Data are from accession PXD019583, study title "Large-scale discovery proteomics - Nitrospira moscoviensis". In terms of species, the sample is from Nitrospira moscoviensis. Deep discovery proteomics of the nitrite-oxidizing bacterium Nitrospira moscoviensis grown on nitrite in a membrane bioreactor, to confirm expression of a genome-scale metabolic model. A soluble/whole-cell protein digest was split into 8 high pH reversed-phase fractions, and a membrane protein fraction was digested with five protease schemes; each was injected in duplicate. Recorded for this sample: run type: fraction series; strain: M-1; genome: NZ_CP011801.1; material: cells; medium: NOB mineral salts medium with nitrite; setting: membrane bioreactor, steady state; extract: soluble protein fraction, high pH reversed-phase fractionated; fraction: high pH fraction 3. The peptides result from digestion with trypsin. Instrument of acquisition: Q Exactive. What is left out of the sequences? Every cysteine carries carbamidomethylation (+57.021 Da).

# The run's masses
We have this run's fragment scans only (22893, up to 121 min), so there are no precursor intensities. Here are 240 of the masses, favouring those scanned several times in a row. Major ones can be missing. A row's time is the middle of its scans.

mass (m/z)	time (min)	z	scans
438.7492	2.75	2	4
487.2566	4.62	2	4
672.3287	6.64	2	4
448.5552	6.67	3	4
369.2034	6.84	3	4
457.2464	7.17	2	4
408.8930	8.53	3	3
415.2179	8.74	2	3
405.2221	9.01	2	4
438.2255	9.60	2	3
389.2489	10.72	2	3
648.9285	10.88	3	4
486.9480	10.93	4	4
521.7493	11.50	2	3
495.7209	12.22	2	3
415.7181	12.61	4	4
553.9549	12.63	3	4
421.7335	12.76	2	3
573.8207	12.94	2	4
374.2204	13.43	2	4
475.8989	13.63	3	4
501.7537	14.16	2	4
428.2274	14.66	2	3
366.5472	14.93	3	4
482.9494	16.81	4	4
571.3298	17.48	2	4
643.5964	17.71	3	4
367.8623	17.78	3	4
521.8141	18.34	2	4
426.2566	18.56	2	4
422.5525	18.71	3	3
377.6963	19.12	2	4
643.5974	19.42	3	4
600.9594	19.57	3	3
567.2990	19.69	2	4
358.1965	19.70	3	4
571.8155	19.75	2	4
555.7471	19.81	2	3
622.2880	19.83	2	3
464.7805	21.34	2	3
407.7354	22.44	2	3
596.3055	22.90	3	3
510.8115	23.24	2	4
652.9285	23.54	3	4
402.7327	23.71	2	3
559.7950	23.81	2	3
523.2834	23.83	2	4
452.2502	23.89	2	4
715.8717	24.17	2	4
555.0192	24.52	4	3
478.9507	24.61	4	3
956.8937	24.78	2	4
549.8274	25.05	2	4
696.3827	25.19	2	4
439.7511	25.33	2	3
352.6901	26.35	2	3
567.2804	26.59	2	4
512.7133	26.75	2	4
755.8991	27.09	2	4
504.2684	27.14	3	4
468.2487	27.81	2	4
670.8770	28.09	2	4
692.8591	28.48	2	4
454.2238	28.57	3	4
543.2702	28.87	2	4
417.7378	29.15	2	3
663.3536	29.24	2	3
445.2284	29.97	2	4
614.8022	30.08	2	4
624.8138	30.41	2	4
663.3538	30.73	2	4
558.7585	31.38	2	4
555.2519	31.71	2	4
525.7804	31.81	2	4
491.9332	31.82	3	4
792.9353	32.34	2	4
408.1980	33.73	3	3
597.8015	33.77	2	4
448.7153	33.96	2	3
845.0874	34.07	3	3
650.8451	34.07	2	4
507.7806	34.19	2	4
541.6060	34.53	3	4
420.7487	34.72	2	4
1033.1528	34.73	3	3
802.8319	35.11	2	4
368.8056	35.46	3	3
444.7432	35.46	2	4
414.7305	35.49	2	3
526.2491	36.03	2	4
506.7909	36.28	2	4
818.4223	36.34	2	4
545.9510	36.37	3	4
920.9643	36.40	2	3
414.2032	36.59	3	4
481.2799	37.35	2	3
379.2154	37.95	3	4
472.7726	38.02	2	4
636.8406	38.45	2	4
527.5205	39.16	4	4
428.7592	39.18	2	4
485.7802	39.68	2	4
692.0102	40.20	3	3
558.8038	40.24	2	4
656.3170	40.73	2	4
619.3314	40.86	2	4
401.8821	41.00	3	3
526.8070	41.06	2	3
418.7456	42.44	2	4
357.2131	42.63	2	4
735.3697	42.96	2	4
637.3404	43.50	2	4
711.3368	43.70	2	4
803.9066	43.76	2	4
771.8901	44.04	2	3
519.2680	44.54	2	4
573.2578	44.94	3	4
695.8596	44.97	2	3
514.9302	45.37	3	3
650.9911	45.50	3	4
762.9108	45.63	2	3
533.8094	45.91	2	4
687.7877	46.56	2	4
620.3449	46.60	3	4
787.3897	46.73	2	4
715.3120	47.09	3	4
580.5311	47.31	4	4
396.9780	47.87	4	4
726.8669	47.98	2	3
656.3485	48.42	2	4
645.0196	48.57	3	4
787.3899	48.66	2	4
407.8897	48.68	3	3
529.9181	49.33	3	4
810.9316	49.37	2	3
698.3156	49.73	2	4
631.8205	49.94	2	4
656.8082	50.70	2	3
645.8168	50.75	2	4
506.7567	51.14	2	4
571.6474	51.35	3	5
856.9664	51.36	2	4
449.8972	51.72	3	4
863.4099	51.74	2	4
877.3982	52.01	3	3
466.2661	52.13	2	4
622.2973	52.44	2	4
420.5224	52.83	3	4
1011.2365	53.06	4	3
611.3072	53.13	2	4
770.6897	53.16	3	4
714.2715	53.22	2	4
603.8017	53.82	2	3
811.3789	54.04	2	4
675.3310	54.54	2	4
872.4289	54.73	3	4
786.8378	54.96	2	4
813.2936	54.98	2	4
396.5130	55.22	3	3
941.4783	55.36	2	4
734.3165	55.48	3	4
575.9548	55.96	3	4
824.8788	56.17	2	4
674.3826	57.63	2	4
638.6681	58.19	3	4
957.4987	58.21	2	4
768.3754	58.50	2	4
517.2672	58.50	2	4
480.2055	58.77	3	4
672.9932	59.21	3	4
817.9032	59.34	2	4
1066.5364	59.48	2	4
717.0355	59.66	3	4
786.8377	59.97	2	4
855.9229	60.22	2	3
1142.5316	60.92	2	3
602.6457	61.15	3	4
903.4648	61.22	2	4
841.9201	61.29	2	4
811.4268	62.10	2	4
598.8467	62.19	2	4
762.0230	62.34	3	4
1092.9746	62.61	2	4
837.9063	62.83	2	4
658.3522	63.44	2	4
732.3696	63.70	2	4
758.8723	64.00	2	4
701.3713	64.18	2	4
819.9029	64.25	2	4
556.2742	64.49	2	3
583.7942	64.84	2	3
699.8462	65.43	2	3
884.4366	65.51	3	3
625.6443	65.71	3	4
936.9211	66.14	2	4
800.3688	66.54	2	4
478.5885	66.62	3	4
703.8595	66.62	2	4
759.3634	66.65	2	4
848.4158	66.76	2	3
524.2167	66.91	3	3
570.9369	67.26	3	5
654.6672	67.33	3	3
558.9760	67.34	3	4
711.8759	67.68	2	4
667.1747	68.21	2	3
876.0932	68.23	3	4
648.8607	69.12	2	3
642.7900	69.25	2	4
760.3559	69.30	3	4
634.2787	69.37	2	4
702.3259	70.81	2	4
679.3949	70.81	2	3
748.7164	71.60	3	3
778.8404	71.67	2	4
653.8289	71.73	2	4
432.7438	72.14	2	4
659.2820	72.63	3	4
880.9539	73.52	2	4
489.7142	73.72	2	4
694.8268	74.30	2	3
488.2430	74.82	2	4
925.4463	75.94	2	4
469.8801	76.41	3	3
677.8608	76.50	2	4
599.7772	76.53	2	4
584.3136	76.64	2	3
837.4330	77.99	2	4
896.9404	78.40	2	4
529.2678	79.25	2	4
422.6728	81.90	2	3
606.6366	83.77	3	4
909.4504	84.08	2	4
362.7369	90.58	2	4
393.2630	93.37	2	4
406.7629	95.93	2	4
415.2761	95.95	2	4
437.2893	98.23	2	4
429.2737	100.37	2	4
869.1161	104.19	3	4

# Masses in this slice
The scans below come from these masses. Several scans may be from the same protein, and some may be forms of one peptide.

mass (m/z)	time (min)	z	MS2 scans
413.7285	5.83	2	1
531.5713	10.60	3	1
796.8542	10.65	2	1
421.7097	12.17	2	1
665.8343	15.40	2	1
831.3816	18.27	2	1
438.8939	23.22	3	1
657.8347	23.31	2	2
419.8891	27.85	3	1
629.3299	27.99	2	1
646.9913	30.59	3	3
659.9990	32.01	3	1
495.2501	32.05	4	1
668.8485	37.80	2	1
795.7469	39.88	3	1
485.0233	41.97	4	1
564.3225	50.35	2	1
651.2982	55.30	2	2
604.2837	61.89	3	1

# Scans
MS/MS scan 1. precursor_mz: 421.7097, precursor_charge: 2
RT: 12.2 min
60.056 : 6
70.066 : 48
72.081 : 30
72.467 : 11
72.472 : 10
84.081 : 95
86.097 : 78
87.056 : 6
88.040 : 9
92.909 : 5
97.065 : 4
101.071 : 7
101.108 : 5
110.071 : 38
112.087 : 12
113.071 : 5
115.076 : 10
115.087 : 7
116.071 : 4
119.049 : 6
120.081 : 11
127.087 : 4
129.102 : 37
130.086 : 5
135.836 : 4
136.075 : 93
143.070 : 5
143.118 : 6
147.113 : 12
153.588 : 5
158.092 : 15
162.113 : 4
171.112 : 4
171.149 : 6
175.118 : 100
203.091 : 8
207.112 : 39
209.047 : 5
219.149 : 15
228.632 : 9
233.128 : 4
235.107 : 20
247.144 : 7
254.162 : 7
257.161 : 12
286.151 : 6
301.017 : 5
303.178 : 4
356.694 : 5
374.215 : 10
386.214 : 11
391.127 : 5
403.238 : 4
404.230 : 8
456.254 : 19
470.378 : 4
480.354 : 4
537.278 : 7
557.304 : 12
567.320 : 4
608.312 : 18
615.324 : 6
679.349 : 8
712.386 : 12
Proposed sequence: YAAYAQR, confident, 99%
Protein: Uncharacterized protein (NITMOv2_3356, A0A0K2GFL3)
Peak assignments:
101.071 → Imm-Q
112.087 → Imm-R-NH3
136.075 → Imm-Y
158.092 → y1-NH3
175.118 → y1
207.112 → a2
235.107 → b2
286.151 → y2-NH3
303.178 → y2
374.215 → y3
537.278 → y4
608.312 → y5
679.349 → y6

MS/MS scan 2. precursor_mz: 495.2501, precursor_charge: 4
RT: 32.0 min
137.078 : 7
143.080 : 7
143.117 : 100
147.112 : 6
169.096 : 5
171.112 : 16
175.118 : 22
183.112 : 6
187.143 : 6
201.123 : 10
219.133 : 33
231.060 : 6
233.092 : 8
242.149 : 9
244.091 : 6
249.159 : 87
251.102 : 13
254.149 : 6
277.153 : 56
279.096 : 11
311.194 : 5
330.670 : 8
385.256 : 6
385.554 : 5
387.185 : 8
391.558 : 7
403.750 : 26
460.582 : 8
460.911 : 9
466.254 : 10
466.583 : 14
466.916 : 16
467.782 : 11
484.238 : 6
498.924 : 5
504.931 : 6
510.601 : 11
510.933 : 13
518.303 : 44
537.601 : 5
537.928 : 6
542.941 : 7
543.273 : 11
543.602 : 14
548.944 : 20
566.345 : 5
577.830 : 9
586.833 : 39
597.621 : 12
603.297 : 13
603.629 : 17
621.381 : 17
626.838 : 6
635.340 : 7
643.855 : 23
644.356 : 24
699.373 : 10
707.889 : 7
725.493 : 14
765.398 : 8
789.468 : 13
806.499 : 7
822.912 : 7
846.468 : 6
Proposed sequence: GLYDDQNHTQPAPRPLR, confident, 99%
Protein: Uncharacterized protein (NITMOv2_3356, A0A0K2GFL3)
Peak assignments:
143.117 → a2
169.096 → internal PA
171.112 → b2
175.118 → y1
231.060 → internal DD
244.091 → internal DQ
249.159 → internal LY-CO
251.102 → internal YD-CO
277.153 → internal LY
279.096 → internal YD
311.194 → y5-NH3^2
385.256 → y3
391.558 → y10^3
403.750 → y7^2
467.782 → y8^2
510.601 → y13^3
510.933 → y13^3 M+1
518.303 → y9^2
548.944 → y14^3
577.830 → y10-H2O^2
586.833 → y10^2
603.297 → y15^3
603.629 → y15^3 M+1
621.381 → y5-NH3
635.340 → y11-NH3^2
643.855 → y11^2
644.356 → y11^2 M+1
699.373 → y12-NH3^2
707.889 → y12^2
765.398 → y13^2
789.468 → y7-NH3
806.499 → y7
822.912 → y14^2

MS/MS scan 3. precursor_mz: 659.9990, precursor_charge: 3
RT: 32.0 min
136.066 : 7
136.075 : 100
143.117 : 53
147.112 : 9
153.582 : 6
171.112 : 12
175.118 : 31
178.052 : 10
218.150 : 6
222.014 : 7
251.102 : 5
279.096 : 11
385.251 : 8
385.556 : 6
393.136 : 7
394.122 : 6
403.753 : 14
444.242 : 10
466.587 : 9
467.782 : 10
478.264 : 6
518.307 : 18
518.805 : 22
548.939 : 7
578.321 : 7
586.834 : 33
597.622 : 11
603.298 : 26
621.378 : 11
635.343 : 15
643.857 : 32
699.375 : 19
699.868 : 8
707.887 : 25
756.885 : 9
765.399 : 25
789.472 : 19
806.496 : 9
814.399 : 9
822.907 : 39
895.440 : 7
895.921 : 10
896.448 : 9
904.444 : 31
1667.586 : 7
Same neutral mass as scan 2, at another charge and at about the same time. The peaks in common include scan 2's y8^2, y9^2, y10^2, y11^2, y12^2, y13^2, y14^2 and y15^3.
Proposed sequence: GLYDDQNHTQPAPRPLR, confident, 99%
Protein: Uncharacterized protein (NITMOv2_3356, A0A0K2GFL3)
Peak assignments:
136.075 → Imm-Y
143.117 → a2
171.112 → b2
175.118 → y1
251.102 → internal YD-CO
279.096 → internal YD
385.251 → y3
394.122 → internal YDD
403.753 → y7^2
467.782 → y8^2
518.307 → y9^2
518.805 → y9^2 M+1
578.321 → y10-NH3^2
586.834 → y10^2
603.298 → y15^3
621.378 → y5-NH3
635.343 → y11-NH3^2
643.857 → y11^2
699.375 → y12-NH3^2
707.887 → y12^2
756.885 → y13-NH3^2
765.399 → y13^2
789.472 → y7-NH3
806.496 → y7
814.399 → y14-NH3^2
822.907 → y14^2
895.440 → y15-H2O^2
895.921 → y15-NH3^2
904.444 → y15^2

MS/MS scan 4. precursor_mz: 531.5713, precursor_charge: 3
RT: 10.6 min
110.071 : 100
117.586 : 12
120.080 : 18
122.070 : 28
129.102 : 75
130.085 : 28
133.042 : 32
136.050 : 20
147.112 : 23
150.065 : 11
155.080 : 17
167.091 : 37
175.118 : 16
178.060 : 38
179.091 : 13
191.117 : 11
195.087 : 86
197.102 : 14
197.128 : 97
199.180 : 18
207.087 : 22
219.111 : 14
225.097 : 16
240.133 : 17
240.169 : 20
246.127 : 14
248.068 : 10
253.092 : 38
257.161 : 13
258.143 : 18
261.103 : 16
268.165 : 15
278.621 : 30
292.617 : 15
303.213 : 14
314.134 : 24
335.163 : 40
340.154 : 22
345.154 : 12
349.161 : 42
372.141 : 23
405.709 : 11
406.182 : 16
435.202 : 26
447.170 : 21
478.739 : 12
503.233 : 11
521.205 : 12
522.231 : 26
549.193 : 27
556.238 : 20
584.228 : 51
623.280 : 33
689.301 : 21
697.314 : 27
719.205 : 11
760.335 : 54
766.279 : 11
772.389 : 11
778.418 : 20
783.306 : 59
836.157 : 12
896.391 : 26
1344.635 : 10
Proposed sequence: GHHDHLICTSCQK, confident, 99%
Protein: Ferric uptake regulation protein (fur, A0A0K2G8T7)
Peak assignments:
110.071 → Imm-H
129.102 → y1-H2O
130.085 → y1-NH3
133.042 → Imm-C(cam)
147.112 → y1
167.091 → a2
195.087 → b2
225.097 → internal HD-CO
248.068 → internal SC
253.092 → internal HD
257.161 → y2-H2O
258.143 → y2-NH3
292.617 → b5^2
314.134 → b3-H2O
340.154 → b6-H2O^2
349.161 → b6^2
405.709 → b7^2
435.202 → y3
447.170 → b4
503.233 → internal HDHL
522.231 → y4
556.238 → a5
584.228 → b5
623.280 → y5
697.314 → b6
766.279 → y6-NH3
783.306 → y6
896.391 → y7

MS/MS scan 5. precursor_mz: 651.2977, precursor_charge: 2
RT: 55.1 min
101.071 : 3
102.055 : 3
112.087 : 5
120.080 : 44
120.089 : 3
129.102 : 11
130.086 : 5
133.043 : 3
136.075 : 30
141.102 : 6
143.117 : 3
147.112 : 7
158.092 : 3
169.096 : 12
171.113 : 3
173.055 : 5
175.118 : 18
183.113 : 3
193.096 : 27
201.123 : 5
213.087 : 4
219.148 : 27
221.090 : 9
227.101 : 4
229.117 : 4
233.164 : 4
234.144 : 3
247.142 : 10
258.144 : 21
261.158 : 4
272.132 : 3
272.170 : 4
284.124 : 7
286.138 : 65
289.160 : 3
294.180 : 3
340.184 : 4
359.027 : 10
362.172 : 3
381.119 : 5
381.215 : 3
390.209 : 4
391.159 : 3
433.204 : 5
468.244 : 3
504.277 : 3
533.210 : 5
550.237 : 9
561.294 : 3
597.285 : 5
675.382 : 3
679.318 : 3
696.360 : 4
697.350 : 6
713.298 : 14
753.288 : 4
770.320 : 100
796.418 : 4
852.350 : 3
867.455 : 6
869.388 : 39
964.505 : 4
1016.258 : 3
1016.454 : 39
Proposed sequence: DGIFVGYCTNR, confident, 99%
Protein: TldD/PmbA family protein (NITMOv2_4831, A0A0K2GK14)
Peak assignments:
112.087 → Imm-R-NH3
120.080 → Imm-F
133.043 → Imm-C(cam)
136.075 → Imm-Y
143.117 → internal GI-CO
158.092 → y1-NH3
171.113 → internal GI
173.055 → b2
175.118 → y1
193.096 → internal GY-CO
219.148 → internal FV-CO
221.090 → internal GY
233.164 → internal IF-CO
247.142 → internal FV
258.144 → a3
261.158 → internal IF
272.132 → y2-NH3
286.138 → b3
289.160 → y2
381.119 → internal GYC
390.209 → y3
433.204 → b4
533.210 → y4-NH3
550.237 → y4
713.298 → y5
753.288 → y6-NH3
770.320 → y6
869.388 → y7
1016.454 → y8

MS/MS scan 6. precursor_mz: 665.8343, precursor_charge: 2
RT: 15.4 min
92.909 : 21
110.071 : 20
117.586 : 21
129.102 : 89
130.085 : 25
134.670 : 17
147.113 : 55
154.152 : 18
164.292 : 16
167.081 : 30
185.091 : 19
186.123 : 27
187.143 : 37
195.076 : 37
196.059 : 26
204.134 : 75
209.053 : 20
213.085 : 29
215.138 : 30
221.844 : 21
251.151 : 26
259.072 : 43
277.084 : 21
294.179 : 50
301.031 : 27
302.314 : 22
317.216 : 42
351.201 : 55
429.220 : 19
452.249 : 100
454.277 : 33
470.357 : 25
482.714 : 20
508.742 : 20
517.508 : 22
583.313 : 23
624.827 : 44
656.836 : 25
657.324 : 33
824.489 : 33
Proposed sequence: EM[+15.9949]ETLKEHLGK, confident, 99%
Protein: Ferric uptake regulation protein (fur, A0A0K2G8T7)
Peak assignments:
110.071 → Imm-H
129.102 → y1-H2O
130.085 → y1-NH3
147.113 → y1
186.123 → y2-H2O
204.134 → y2
213.085 → b2-CH4SO
259.072 → b2-H2O
277.084 → b2
317.216 → y3
454.277 → y4
583.313 → y5
656.836 → prec-H2O^2
657.324 → prec-NH3^2
824.489 → y7

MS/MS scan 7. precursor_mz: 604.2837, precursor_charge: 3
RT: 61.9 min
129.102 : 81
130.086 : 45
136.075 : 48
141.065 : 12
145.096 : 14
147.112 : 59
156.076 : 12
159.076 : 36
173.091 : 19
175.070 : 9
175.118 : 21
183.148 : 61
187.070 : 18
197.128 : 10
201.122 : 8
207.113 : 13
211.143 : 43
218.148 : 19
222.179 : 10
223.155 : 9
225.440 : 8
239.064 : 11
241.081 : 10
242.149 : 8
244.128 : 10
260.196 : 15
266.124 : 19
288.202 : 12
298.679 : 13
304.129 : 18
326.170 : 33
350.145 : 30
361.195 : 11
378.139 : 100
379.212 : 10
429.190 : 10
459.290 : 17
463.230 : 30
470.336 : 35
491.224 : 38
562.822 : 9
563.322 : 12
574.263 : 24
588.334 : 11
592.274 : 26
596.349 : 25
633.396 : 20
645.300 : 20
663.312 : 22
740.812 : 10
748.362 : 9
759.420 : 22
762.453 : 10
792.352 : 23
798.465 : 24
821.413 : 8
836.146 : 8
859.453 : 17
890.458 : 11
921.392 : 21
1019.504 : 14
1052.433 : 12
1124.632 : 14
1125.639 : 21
Proposed sequence: [-17.0265]-QEHITAEEMYHQLAK, confident, 99%
Protein: Ferric uptake regulation protein (fur, A0A0K2G8T7)
Peak assignments:
129.102 → y1-H2O
130.086 → y1-NH3
136.075 → Imm-Y
145.096 → internal TA-CO
147.112 → y1
173.091 → internal TA
201.122 → y2-NH3
218.148 → y2
241.081 → b2
242.149 → internal QL
266.124 → internal HQ
298.679 → y5^2
350.145 → a3
378.139 → b3
429.190 → internal YHQ
459.290 → y4
463.230 → a4
491.224 → b4
574.263 → b5-H2O
592.274 → b5
596.349 → y5
645.300 → b6-H2O
663.312 → b6
740.812 → b12^2
759.420 → y6
792.352 → b7
890.458 → y7
921.392 → b8
1019.504 → y8
1052.433 → b9

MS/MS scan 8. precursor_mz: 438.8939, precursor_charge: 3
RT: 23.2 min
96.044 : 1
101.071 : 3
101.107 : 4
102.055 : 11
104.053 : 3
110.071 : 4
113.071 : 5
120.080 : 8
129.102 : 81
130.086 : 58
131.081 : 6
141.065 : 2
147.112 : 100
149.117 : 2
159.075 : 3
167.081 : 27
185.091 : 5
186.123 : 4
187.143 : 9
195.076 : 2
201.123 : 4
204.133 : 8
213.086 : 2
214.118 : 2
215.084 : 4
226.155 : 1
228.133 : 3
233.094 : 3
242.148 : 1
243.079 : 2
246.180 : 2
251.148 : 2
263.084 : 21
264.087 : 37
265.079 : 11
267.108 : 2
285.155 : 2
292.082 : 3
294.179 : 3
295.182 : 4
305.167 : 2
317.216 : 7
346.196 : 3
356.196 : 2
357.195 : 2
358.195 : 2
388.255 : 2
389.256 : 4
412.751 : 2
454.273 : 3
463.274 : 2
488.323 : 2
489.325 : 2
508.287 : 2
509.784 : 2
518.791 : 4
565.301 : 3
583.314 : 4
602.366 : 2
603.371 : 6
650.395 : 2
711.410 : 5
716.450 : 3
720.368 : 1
Relative to scan 6, this peptide measures about 15.99 Da lighter. Shared peaks include that scan's y1, y2, y3, y4 and y5.
Proposed sequence: EMETLKEHLGK, confident, 99%
Protein: Ferric uptake regulation protein (fur, A0A0K2G8T7)
Peak assignments:
101.107 → Imm-K
102.055 → a1
104.053 → Imm-M
110.071 → Imm-H
129.102 → y1-H2O
130.086 → y1-NH3
147.112 → y1
186.123 → y2-H2O
204.133 → y2
233.094 → a2
243.079 → b2-H2O
251.148 → internal HL
267.108 → internal EH
317.216 → y3
412.751 → y7^2
454.273 → y4
463.274 → y8^2
508.287 → internal LKEH
518.791 → y9-H2O^2
565.301 → y5-H2O
583.314 → y5
711.410 → y6

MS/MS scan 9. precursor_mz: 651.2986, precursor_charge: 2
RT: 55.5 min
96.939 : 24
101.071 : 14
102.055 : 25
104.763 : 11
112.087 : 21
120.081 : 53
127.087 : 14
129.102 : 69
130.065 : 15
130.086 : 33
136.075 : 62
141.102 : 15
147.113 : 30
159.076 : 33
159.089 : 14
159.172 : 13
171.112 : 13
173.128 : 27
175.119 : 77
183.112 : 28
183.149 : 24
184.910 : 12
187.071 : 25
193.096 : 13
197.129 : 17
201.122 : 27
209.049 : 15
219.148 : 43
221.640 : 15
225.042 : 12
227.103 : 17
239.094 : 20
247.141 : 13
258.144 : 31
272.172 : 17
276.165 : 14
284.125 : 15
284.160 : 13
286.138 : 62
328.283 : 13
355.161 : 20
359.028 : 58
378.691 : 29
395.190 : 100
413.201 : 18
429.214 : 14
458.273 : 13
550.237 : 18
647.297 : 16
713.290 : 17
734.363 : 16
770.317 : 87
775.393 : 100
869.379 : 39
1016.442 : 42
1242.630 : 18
The same precursor as scan 5 and at about the same time. The peaks in common include that scan's b3, y1, y4, y5, y6, y7 and y8.
Proposed sequence: DGIFVGYCTNR, confident, 99%
Protein: TldD/PmbA family protein (NITMOv2_4831, A0A0K2GK14)
Peak assignments:
112.087 → Imm-R-NH3
120.081 → Imm-F
136.075 → Imm-Y
175.119 → y1
258.144 → a3
286.138 → b3
550.237 → y4
713.290 → y5
734.363 → b7-H2O
770.317 → y6
869.379 → y7
1016.442 → y8

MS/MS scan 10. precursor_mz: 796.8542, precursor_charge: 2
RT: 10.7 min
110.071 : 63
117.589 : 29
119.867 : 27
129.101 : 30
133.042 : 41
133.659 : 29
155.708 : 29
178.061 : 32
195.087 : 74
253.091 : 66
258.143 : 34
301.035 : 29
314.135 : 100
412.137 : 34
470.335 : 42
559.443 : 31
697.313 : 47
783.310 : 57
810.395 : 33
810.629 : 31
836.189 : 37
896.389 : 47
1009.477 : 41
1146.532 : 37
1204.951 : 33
Same neutral mass as scan 4, at another charge and at about the same time. The peaks in common include that scan's b2, b6, y6 and y7.
Proposed sequence: GHHDHLICTSCQK, probable, 90%
Protein: Ferric uptake regulation protein (fur, A0A0K2G8T7)
Peak assignments:
110.071 → Imm-H
129.101 → y1-H2O
133.042 → Imm-C(cam)
195.087 → b2
253.091 → internal HD
258.143 → y2-NH3
314.135 → b3-H2O
697.313 → b6
783.310 → y6
810.395 → b7
896.389 → y7
1009.477 → y8
1146.532 → y9

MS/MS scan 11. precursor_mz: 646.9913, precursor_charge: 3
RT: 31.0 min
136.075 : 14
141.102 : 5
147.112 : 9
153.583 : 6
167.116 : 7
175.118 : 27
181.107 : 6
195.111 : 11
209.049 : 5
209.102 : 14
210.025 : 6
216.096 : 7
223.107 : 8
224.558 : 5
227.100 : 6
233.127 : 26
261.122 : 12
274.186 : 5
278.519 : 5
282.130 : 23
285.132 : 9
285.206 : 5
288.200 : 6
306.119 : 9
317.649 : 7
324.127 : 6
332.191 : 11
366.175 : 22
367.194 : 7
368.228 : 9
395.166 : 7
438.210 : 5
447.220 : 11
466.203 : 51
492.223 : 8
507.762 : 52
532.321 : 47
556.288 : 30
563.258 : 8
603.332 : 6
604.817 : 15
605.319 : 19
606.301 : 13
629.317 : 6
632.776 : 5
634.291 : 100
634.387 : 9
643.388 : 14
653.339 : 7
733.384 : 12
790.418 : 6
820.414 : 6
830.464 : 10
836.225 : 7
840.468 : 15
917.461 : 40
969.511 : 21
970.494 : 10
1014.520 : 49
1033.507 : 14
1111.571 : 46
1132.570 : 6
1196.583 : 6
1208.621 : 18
Proposed sequence: HADAAPAPPPPPSPSTTATR, confident, 99%
Protein: SHOCT domain-containing protein (NITMOv2_0796, A0A0K2G8D0)
Peak assignments:
167.116 → internal PP-CO
175.118 → y1
181.107 → a2
195.111 → internal PP
209.102 → b2
282.130 → b6^2
306.119 → b3-H2O
317.649 → b7^2
324.127 → b3
366.175 → b8^2
367.194 → y7^2
395.166 → b4
438.210 → a5
466.203 → b5
507.762 → y10^2
556.288 → y11^2
563.258 → b6
604.817 → y12^2
605.319 → y12^2 M+1
606.301 → a7
634.291 → b7
653.339 → y13^2
733.384 → y7
820.414 → y8
917.461 → y9
1014.520 → y10
1111.571 → y11
1208.621 → y12

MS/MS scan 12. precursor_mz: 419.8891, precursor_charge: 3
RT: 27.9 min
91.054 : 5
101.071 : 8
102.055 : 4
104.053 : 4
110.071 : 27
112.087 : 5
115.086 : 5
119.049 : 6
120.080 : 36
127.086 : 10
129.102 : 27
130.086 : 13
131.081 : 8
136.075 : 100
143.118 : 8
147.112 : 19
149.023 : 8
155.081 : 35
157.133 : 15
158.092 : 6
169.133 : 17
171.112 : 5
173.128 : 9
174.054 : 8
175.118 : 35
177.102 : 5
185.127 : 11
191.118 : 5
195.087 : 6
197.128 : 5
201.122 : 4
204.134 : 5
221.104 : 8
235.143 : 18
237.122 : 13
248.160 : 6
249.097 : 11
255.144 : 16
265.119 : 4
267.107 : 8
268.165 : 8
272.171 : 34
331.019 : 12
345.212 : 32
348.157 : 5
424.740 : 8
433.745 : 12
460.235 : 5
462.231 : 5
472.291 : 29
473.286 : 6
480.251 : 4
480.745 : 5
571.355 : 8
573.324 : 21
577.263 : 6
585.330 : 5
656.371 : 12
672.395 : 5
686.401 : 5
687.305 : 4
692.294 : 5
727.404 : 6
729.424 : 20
Proposed sequence: YVEHGTVSIPR, confident, 99%
Protein: Rhodanese domain-containing protein (NITMOv2_1005, A0A0K2GA36)
Peak assignments:
102.055 → Imm-E
110.071 → Imm-H
112.087 → Imm-R-NH3
136.075 → Imm-Y
158.092 → y1-NH3
173.128 → internal TV-CO
175.118 → y1
195.087 → internal HG
201.122 → internal TV
235.143 → a2
249.097 → internal EH-H2O
255.144 → y2-NH3
267.107 → internal EH
272.171 → y2
424.740 → y8-H2O^2
433.745 → y8^2
472.291 → y4
571.355 → y5
687.305 → b6
729.424 → y7

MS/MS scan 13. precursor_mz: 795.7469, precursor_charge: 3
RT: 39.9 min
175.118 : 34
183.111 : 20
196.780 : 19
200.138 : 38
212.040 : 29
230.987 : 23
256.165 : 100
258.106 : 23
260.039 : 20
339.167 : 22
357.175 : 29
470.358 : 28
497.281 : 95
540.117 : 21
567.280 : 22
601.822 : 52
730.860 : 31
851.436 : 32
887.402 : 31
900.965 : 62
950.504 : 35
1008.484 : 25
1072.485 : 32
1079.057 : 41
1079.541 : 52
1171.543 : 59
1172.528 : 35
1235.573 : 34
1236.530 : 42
Proposed sequence: QVEQVVQIEEPSPRPHQVER as its M+1 isotope, probable, 90%
Protein: DUF2726 domain-containing protein (NITMOv2_0312, A0A0K2G738)
Peak assignments:
175.118 → y1
200.138 → a2
339.167 → b3-H2O
357.175 → b3
567.280 → b5-NH3
601.822 → y10^2
730.860 → y12^2
851.436 → y14^2
900.965 → y15^2
950.504 → y16^2
1079.057 → y18^2

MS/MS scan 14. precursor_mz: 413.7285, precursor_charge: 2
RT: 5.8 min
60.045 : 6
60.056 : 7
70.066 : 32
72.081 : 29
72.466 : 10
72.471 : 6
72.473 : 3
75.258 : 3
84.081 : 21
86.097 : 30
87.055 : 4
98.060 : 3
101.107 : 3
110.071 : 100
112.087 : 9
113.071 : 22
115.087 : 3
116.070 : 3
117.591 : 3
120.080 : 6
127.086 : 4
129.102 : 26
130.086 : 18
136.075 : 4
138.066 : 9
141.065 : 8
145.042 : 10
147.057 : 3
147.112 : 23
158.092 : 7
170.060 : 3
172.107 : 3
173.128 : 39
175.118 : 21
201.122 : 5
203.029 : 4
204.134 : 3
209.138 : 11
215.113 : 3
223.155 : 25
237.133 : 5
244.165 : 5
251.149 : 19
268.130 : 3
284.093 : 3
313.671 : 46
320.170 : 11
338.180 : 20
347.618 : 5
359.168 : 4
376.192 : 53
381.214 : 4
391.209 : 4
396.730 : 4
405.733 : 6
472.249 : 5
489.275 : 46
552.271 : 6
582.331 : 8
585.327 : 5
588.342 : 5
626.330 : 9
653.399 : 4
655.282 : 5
Proposed sequence: SLHISGGR, possible, 55%; anything else, possible, 45%
Protein: Uncharacterized protein (NITMOv2_3356, A0A0K2GFL3), if the peptide is right
Peak assignments:
60.045 → a1
86.097 → Imm-L/I
110.071 → Imm-H
112.087 → Imm-R-NH3
158.092 → y1-NH3
173.128 → a2
175.118 → y1
201.122 → b2
215.113 → y2-NH3
223.155 → internal LH-CO
251.149 → internal LH
313.671 → y6^2
320.170 → b3-H2O
338.180 → b3
359.168 → y4-NH3
376.192 → y4
472.249 → y5-NH3
489.275 → y5
626.330 → y6

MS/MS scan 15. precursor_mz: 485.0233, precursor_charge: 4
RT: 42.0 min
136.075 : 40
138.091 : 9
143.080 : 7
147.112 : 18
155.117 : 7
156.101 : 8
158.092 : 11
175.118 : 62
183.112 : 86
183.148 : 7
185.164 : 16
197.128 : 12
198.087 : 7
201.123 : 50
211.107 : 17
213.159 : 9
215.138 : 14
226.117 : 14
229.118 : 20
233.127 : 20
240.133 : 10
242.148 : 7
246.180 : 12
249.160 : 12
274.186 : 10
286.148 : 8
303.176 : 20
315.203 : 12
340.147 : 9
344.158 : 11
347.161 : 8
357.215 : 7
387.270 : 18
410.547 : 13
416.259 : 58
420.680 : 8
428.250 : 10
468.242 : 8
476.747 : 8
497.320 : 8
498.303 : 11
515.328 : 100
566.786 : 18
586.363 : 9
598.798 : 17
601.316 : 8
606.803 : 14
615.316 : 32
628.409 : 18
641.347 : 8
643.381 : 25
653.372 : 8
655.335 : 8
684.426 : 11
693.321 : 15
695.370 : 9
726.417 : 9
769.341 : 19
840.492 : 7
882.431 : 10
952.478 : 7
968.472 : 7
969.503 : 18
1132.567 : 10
Proposed sequence: VEKAPEREQELLVLQR, confident, 99%
Protein: non-specific protein-tyrosine kinase (NITMOv2_3413, A0A0K2GFR4)
Peak assignments:
158.092 → y1-NH3
175.118 → y1
201.123 → a2
211.107 → b2-H2O
229.118 → b2
286.148 → y2-NH3
303.176 → y2
357.215 → b3
416.259 → y3
428.250 → b4
497.320 → y4-H2O
498.303 → y4-NH3
515.328 → y4
598.798 → b10^2
628.409 → y5
655.335 → b11^2
769.341 → internal PEREQE

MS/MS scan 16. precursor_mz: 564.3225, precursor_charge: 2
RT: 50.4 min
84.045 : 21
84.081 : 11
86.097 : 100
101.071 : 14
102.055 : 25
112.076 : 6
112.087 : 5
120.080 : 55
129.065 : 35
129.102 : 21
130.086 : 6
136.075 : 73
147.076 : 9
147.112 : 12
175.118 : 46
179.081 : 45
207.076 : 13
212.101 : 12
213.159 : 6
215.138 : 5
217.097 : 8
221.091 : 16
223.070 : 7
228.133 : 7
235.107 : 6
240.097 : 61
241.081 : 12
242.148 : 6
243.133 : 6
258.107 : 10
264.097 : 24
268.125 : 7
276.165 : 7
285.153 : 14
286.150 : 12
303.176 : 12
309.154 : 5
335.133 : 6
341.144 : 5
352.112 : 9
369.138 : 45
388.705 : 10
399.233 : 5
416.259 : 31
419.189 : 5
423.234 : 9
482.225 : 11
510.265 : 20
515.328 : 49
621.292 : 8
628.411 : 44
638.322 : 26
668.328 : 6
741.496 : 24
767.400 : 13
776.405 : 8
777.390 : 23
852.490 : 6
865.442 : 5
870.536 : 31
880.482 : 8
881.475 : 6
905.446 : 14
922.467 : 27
Against scan 15, the neutral mass is about 809.43 Da lighter. Recurring here: that scan's y1, y2, y3, y4 and y5.
Proposed sequence: EQELLVLQR, confident, 99%
Protein: non-specific protein-tyrosine kinase (NITMOv2_3413, A0A0K2GFR4)
Peak assignments:
84.045 → Imm-E-H2O
86.097 → Imm-L/I
101.071 → Imm-Q
102.055 → a1
112.087 → Imm-R-NH3
175.118 → y1
213.159 → internal LV
215.138 → internal EL-CO
240.097 → b2-H2O
241.081 → b2-NH3
242.148 → internal LQ
243.133 → internal EL
258.107 → b2
286.150 → y2-NH3
303.176 → y2
369.138 → b3-H2O
399.233 → y3-NH3
416.259 → y3
482.225 → b4-H2O
515.328 → y4
628.411 → y5
741.496 → y6
870.536 → y7

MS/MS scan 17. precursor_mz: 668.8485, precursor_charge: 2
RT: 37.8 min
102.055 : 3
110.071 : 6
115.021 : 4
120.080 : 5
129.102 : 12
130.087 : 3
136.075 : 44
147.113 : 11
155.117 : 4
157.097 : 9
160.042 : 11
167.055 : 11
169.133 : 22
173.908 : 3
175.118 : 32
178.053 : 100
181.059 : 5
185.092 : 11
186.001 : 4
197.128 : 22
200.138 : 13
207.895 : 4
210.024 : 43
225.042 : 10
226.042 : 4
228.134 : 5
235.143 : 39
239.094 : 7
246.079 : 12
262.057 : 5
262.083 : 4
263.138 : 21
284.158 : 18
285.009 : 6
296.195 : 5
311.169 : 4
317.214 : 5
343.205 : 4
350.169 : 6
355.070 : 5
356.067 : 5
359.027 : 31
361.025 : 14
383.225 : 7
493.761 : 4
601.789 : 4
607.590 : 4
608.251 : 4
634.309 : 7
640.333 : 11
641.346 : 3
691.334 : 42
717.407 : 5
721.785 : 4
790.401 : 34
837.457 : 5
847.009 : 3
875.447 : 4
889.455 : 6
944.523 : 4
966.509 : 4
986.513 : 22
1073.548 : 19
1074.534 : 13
Proposed sequence: YVSPVVGGTVSDR as its M+1 isotope, confident, 99%
Protein: non-specific protein-tyrosine kinase (NITMOv2_3413, A0A0K2GFR4)
Peak assignments:
136.075 → Imm-Y
175.118 → y1
235.143 → a2
263.138 → b2
284.158 → internal VSP
296.195 → internal PVV
350.169 → b3
383.225 → internal VSPV
493.761 → y10^2
634.309 → y6
691.334 → y7
790.401 → y8
889.455 → y9
986.513 → y10
1073.548 → y11

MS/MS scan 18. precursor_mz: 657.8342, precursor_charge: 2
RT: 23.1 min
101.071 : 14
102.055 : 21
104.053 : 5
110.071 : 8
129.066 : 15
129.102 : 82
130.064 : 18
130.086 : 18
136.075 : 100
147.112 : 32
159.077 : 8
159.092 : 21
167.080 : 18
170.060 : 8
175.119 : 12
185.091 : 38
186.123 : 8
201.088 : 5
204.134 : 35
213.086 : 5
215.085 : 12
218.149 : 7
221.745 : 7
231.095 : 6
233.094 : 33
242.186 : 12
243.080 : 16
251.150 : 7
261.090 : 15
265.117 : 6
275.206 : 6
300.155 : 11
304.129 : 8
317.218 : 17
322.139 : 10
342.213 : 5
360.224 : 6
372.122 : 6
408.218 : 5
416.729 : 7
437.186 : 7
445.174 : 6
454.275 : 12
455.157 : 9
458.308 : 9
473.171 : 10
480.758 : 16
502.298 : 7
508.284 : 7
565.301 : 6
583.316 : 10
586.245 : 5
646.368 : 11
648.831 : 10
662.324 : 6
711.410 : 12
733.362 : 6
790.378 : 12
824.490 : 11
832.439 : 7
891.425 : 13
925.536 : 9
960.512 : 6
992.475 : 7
The same neutral mass as scan 8, at another charge and at about the same time. Shared peaks include that scan's y1, y2, y3, y4, y5 and y6.
Proposed sequence: EMETLKEHLGK, confident, 99%
Protein: Ferric uptake regulation protein (fur, A0A0K2G8T7)
Peak assignments:
102.055 → a1
104.053 → Imm-M
110.071 → Imm-H
129.102 → y1-H2O
130.086 → y1-NH3
147.112 → y1
186.123 → y2-H2O
204.134 → y2
233.094 → a2
243.080 → b2-H2O
261.090 → b2
317.218 → y3
372.122 → b3-H2O
454.275 → y4
473.171 → b4-H2O
508.284 → internal LKEH
565.301 → y5-H2O
583.316 → y5
586.245 → b5-H2O
648.831 → prec-H2O^2
711.410 → y6
824.490 → y7
925.536 → y8
Probable second peptide in the scan: TGYTTGACAAAAAK (2+), giving b2 159.077, y2 218.149, b3 322.139, y4 360.224, y6 502.298, y7 662.324, y8 733.362, y9 790.378, y10 891.425, y11 992.475

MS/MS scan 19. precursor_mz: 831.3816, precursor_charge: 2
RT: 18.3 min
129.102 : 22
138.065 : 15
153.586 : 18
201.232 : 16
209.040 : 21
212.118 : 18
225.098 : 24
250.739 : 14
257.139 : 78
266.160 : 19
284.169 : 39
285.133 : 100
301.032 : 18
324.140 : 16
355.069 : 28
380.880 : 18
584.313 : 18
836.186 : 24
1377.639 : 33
Proposed sequence: HFGTQTQYDNVSHK, possible, 60%; anything else, possible, 40%
Protein: Ferric uptake regulation protein (fur, A0A0K2G8T7), if the peptide is right
Peak assignments:
129.102 → y1-H2O
225.098 → internal SH
257.139 → a2
266.160 → y2-H2O
284.169 → y2
285.133 → b2
324.140 → b3-H2O
584.313 → y5
1377.639 → y12

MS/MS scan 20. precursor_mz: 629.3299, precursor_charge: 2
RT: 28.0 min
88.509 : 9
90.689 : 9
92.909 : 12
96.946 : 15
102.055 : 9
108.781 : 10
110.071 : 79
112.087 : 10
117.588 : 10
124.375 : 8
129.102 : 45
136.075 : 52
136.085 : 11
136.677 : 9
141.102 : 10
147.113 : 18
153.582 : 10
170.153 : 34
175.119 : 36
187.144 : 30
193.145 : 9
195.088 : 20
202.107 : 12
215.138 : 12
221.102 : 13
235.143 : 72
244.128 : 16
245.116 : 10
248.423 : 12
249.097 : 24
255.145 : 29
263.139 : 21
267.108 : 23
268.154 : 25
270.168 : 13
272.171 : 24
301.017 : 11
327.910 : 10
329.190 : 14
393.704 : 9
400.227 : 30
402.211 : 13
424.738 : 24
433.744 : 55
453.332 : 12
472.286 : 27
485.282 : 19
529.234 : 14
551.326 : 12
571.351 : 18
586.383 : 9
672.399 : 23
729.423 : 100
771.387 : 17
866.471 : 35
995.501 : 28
The same neutral mass as scan 12, at another charge and at about the same time. Recurring here: scan 12's y1, y2, y4, y5, y7 and y8^2.
Proposed sequence: YVEHGTVSIPR, confident, 99%
Protein: Rhodanese domain-containing protein (NITMOv2_1005, A0A0K2GA36)
Peak assignments:
102.055 → Imm-E
110.071 → Imm-H
112.087 → Imm-R-NH3
136.075 → Imm-Y
175.119 → y1
195.088 → internal HG
235.143 → a2
249.097 → internal EH-H2O
255.145 → y2-NH3
263.139 → b2
267.108 → internal EH
272.171 → y2
424.738 → y8-H2O^2
433.744 → y8^2
472.286 → y4
529.234 → b4
571.351 → y5
672.399 → y6
729.423 → y7
866.471 → y8

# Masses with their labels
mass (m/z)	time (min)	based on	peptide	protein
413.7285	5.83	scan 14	SLHISGGR (uncertain)	Uncharacterized protein (A0A0K2GFL3), if the peptide is right
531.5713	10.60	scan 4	GHHDHLICTSCQK	fur
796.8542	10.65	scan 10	GHHDHLICTSCQK	fur
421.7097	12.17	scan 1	YAAYAQR	Uncharacterized protein (A0A0K2GFL3)
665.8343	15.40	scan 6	EM[+15.9949]ETLKEHLGK	fur
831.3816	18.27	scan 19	HFGTQTQYDNVSHK (uncertain)	fur, if the peptide is right
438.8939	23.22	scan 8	EMETLKEHLGK	fur
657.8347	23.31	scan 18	EMETLKEHLGK	fur
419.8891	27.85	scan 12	YVEHGTVSIPR	Rhodanese domain-containing protein (A0A0K2GA36)
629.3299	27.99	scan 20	YVEHGTVSIPR	Rhodanese domain-containing protein (A0A0K2GA36)
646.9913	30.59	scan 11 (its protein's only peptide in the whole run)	HADAAPAPPPPPSPSTTATR	SHOCT domain-containing protein (A0A0K2G8D0) (rests on one peptide)
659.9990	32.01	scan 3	GLYDDQNHTQPAPRPLR	Uncharacterized protein (A0A0K2GFL3)
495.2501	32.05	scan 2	GLYDDQNHTQPAPRPLR	Uncharacterized protein (A0A0K2GFL3)
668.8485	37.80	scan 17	YVSPVVGGTVSDR as its M+1 isotope	non-specific protein-tyrosine kinase (A0A0K2GFR4)
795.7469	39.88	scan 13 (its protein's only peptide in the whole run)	QVEQVVQIEEPSPRPHQVER as its M+1 isotope	DUF2726 domain-containing protein (A0A0K2G738) (rests on one peptide)
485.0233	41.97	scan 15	VEKAPEREQELLVLQR	non-specific protein-tyrosine kinase (A0A0K2GFR4)
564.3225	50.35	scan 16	EQELLVLQR	non-specific protein-tyrosine kinase (A0A0K2GFR4)
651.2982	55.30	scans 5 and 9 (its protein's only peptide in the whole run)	DGIFVGYCTNR	TldD/PmbA family protein (A0A0K2GK14) (rests on one peptide)
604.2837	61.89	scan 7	[-17.0265]-QEHITAEEMYHQLAK	fur

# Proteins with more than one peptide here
- Scans 1, 2 and 3: 2 peptides of Uncharacterized protein (NITMOv2_3356, A0A0K2GFL3). These scans cover residues 212-228 and 459-465 of its 593 residues. Scan 14 may belong here too.
- Scans 4, 6, 7, 8, 10 and 18: 3 peptides of Ferric uptake regulation protein (fur, A0A0K2G8T7). These scans cover residues 7-17, 36-50 and 91-103 of its 143 residues. Scan 19 may belong here too.
- Scans 15, 16 and 17: 3 peptides of non-specific protein-tyrosine kinase (NITMOv2_3413, A0A0K2GFR4). These scans cover residues 61-73 and 396-411 of its 802 residues.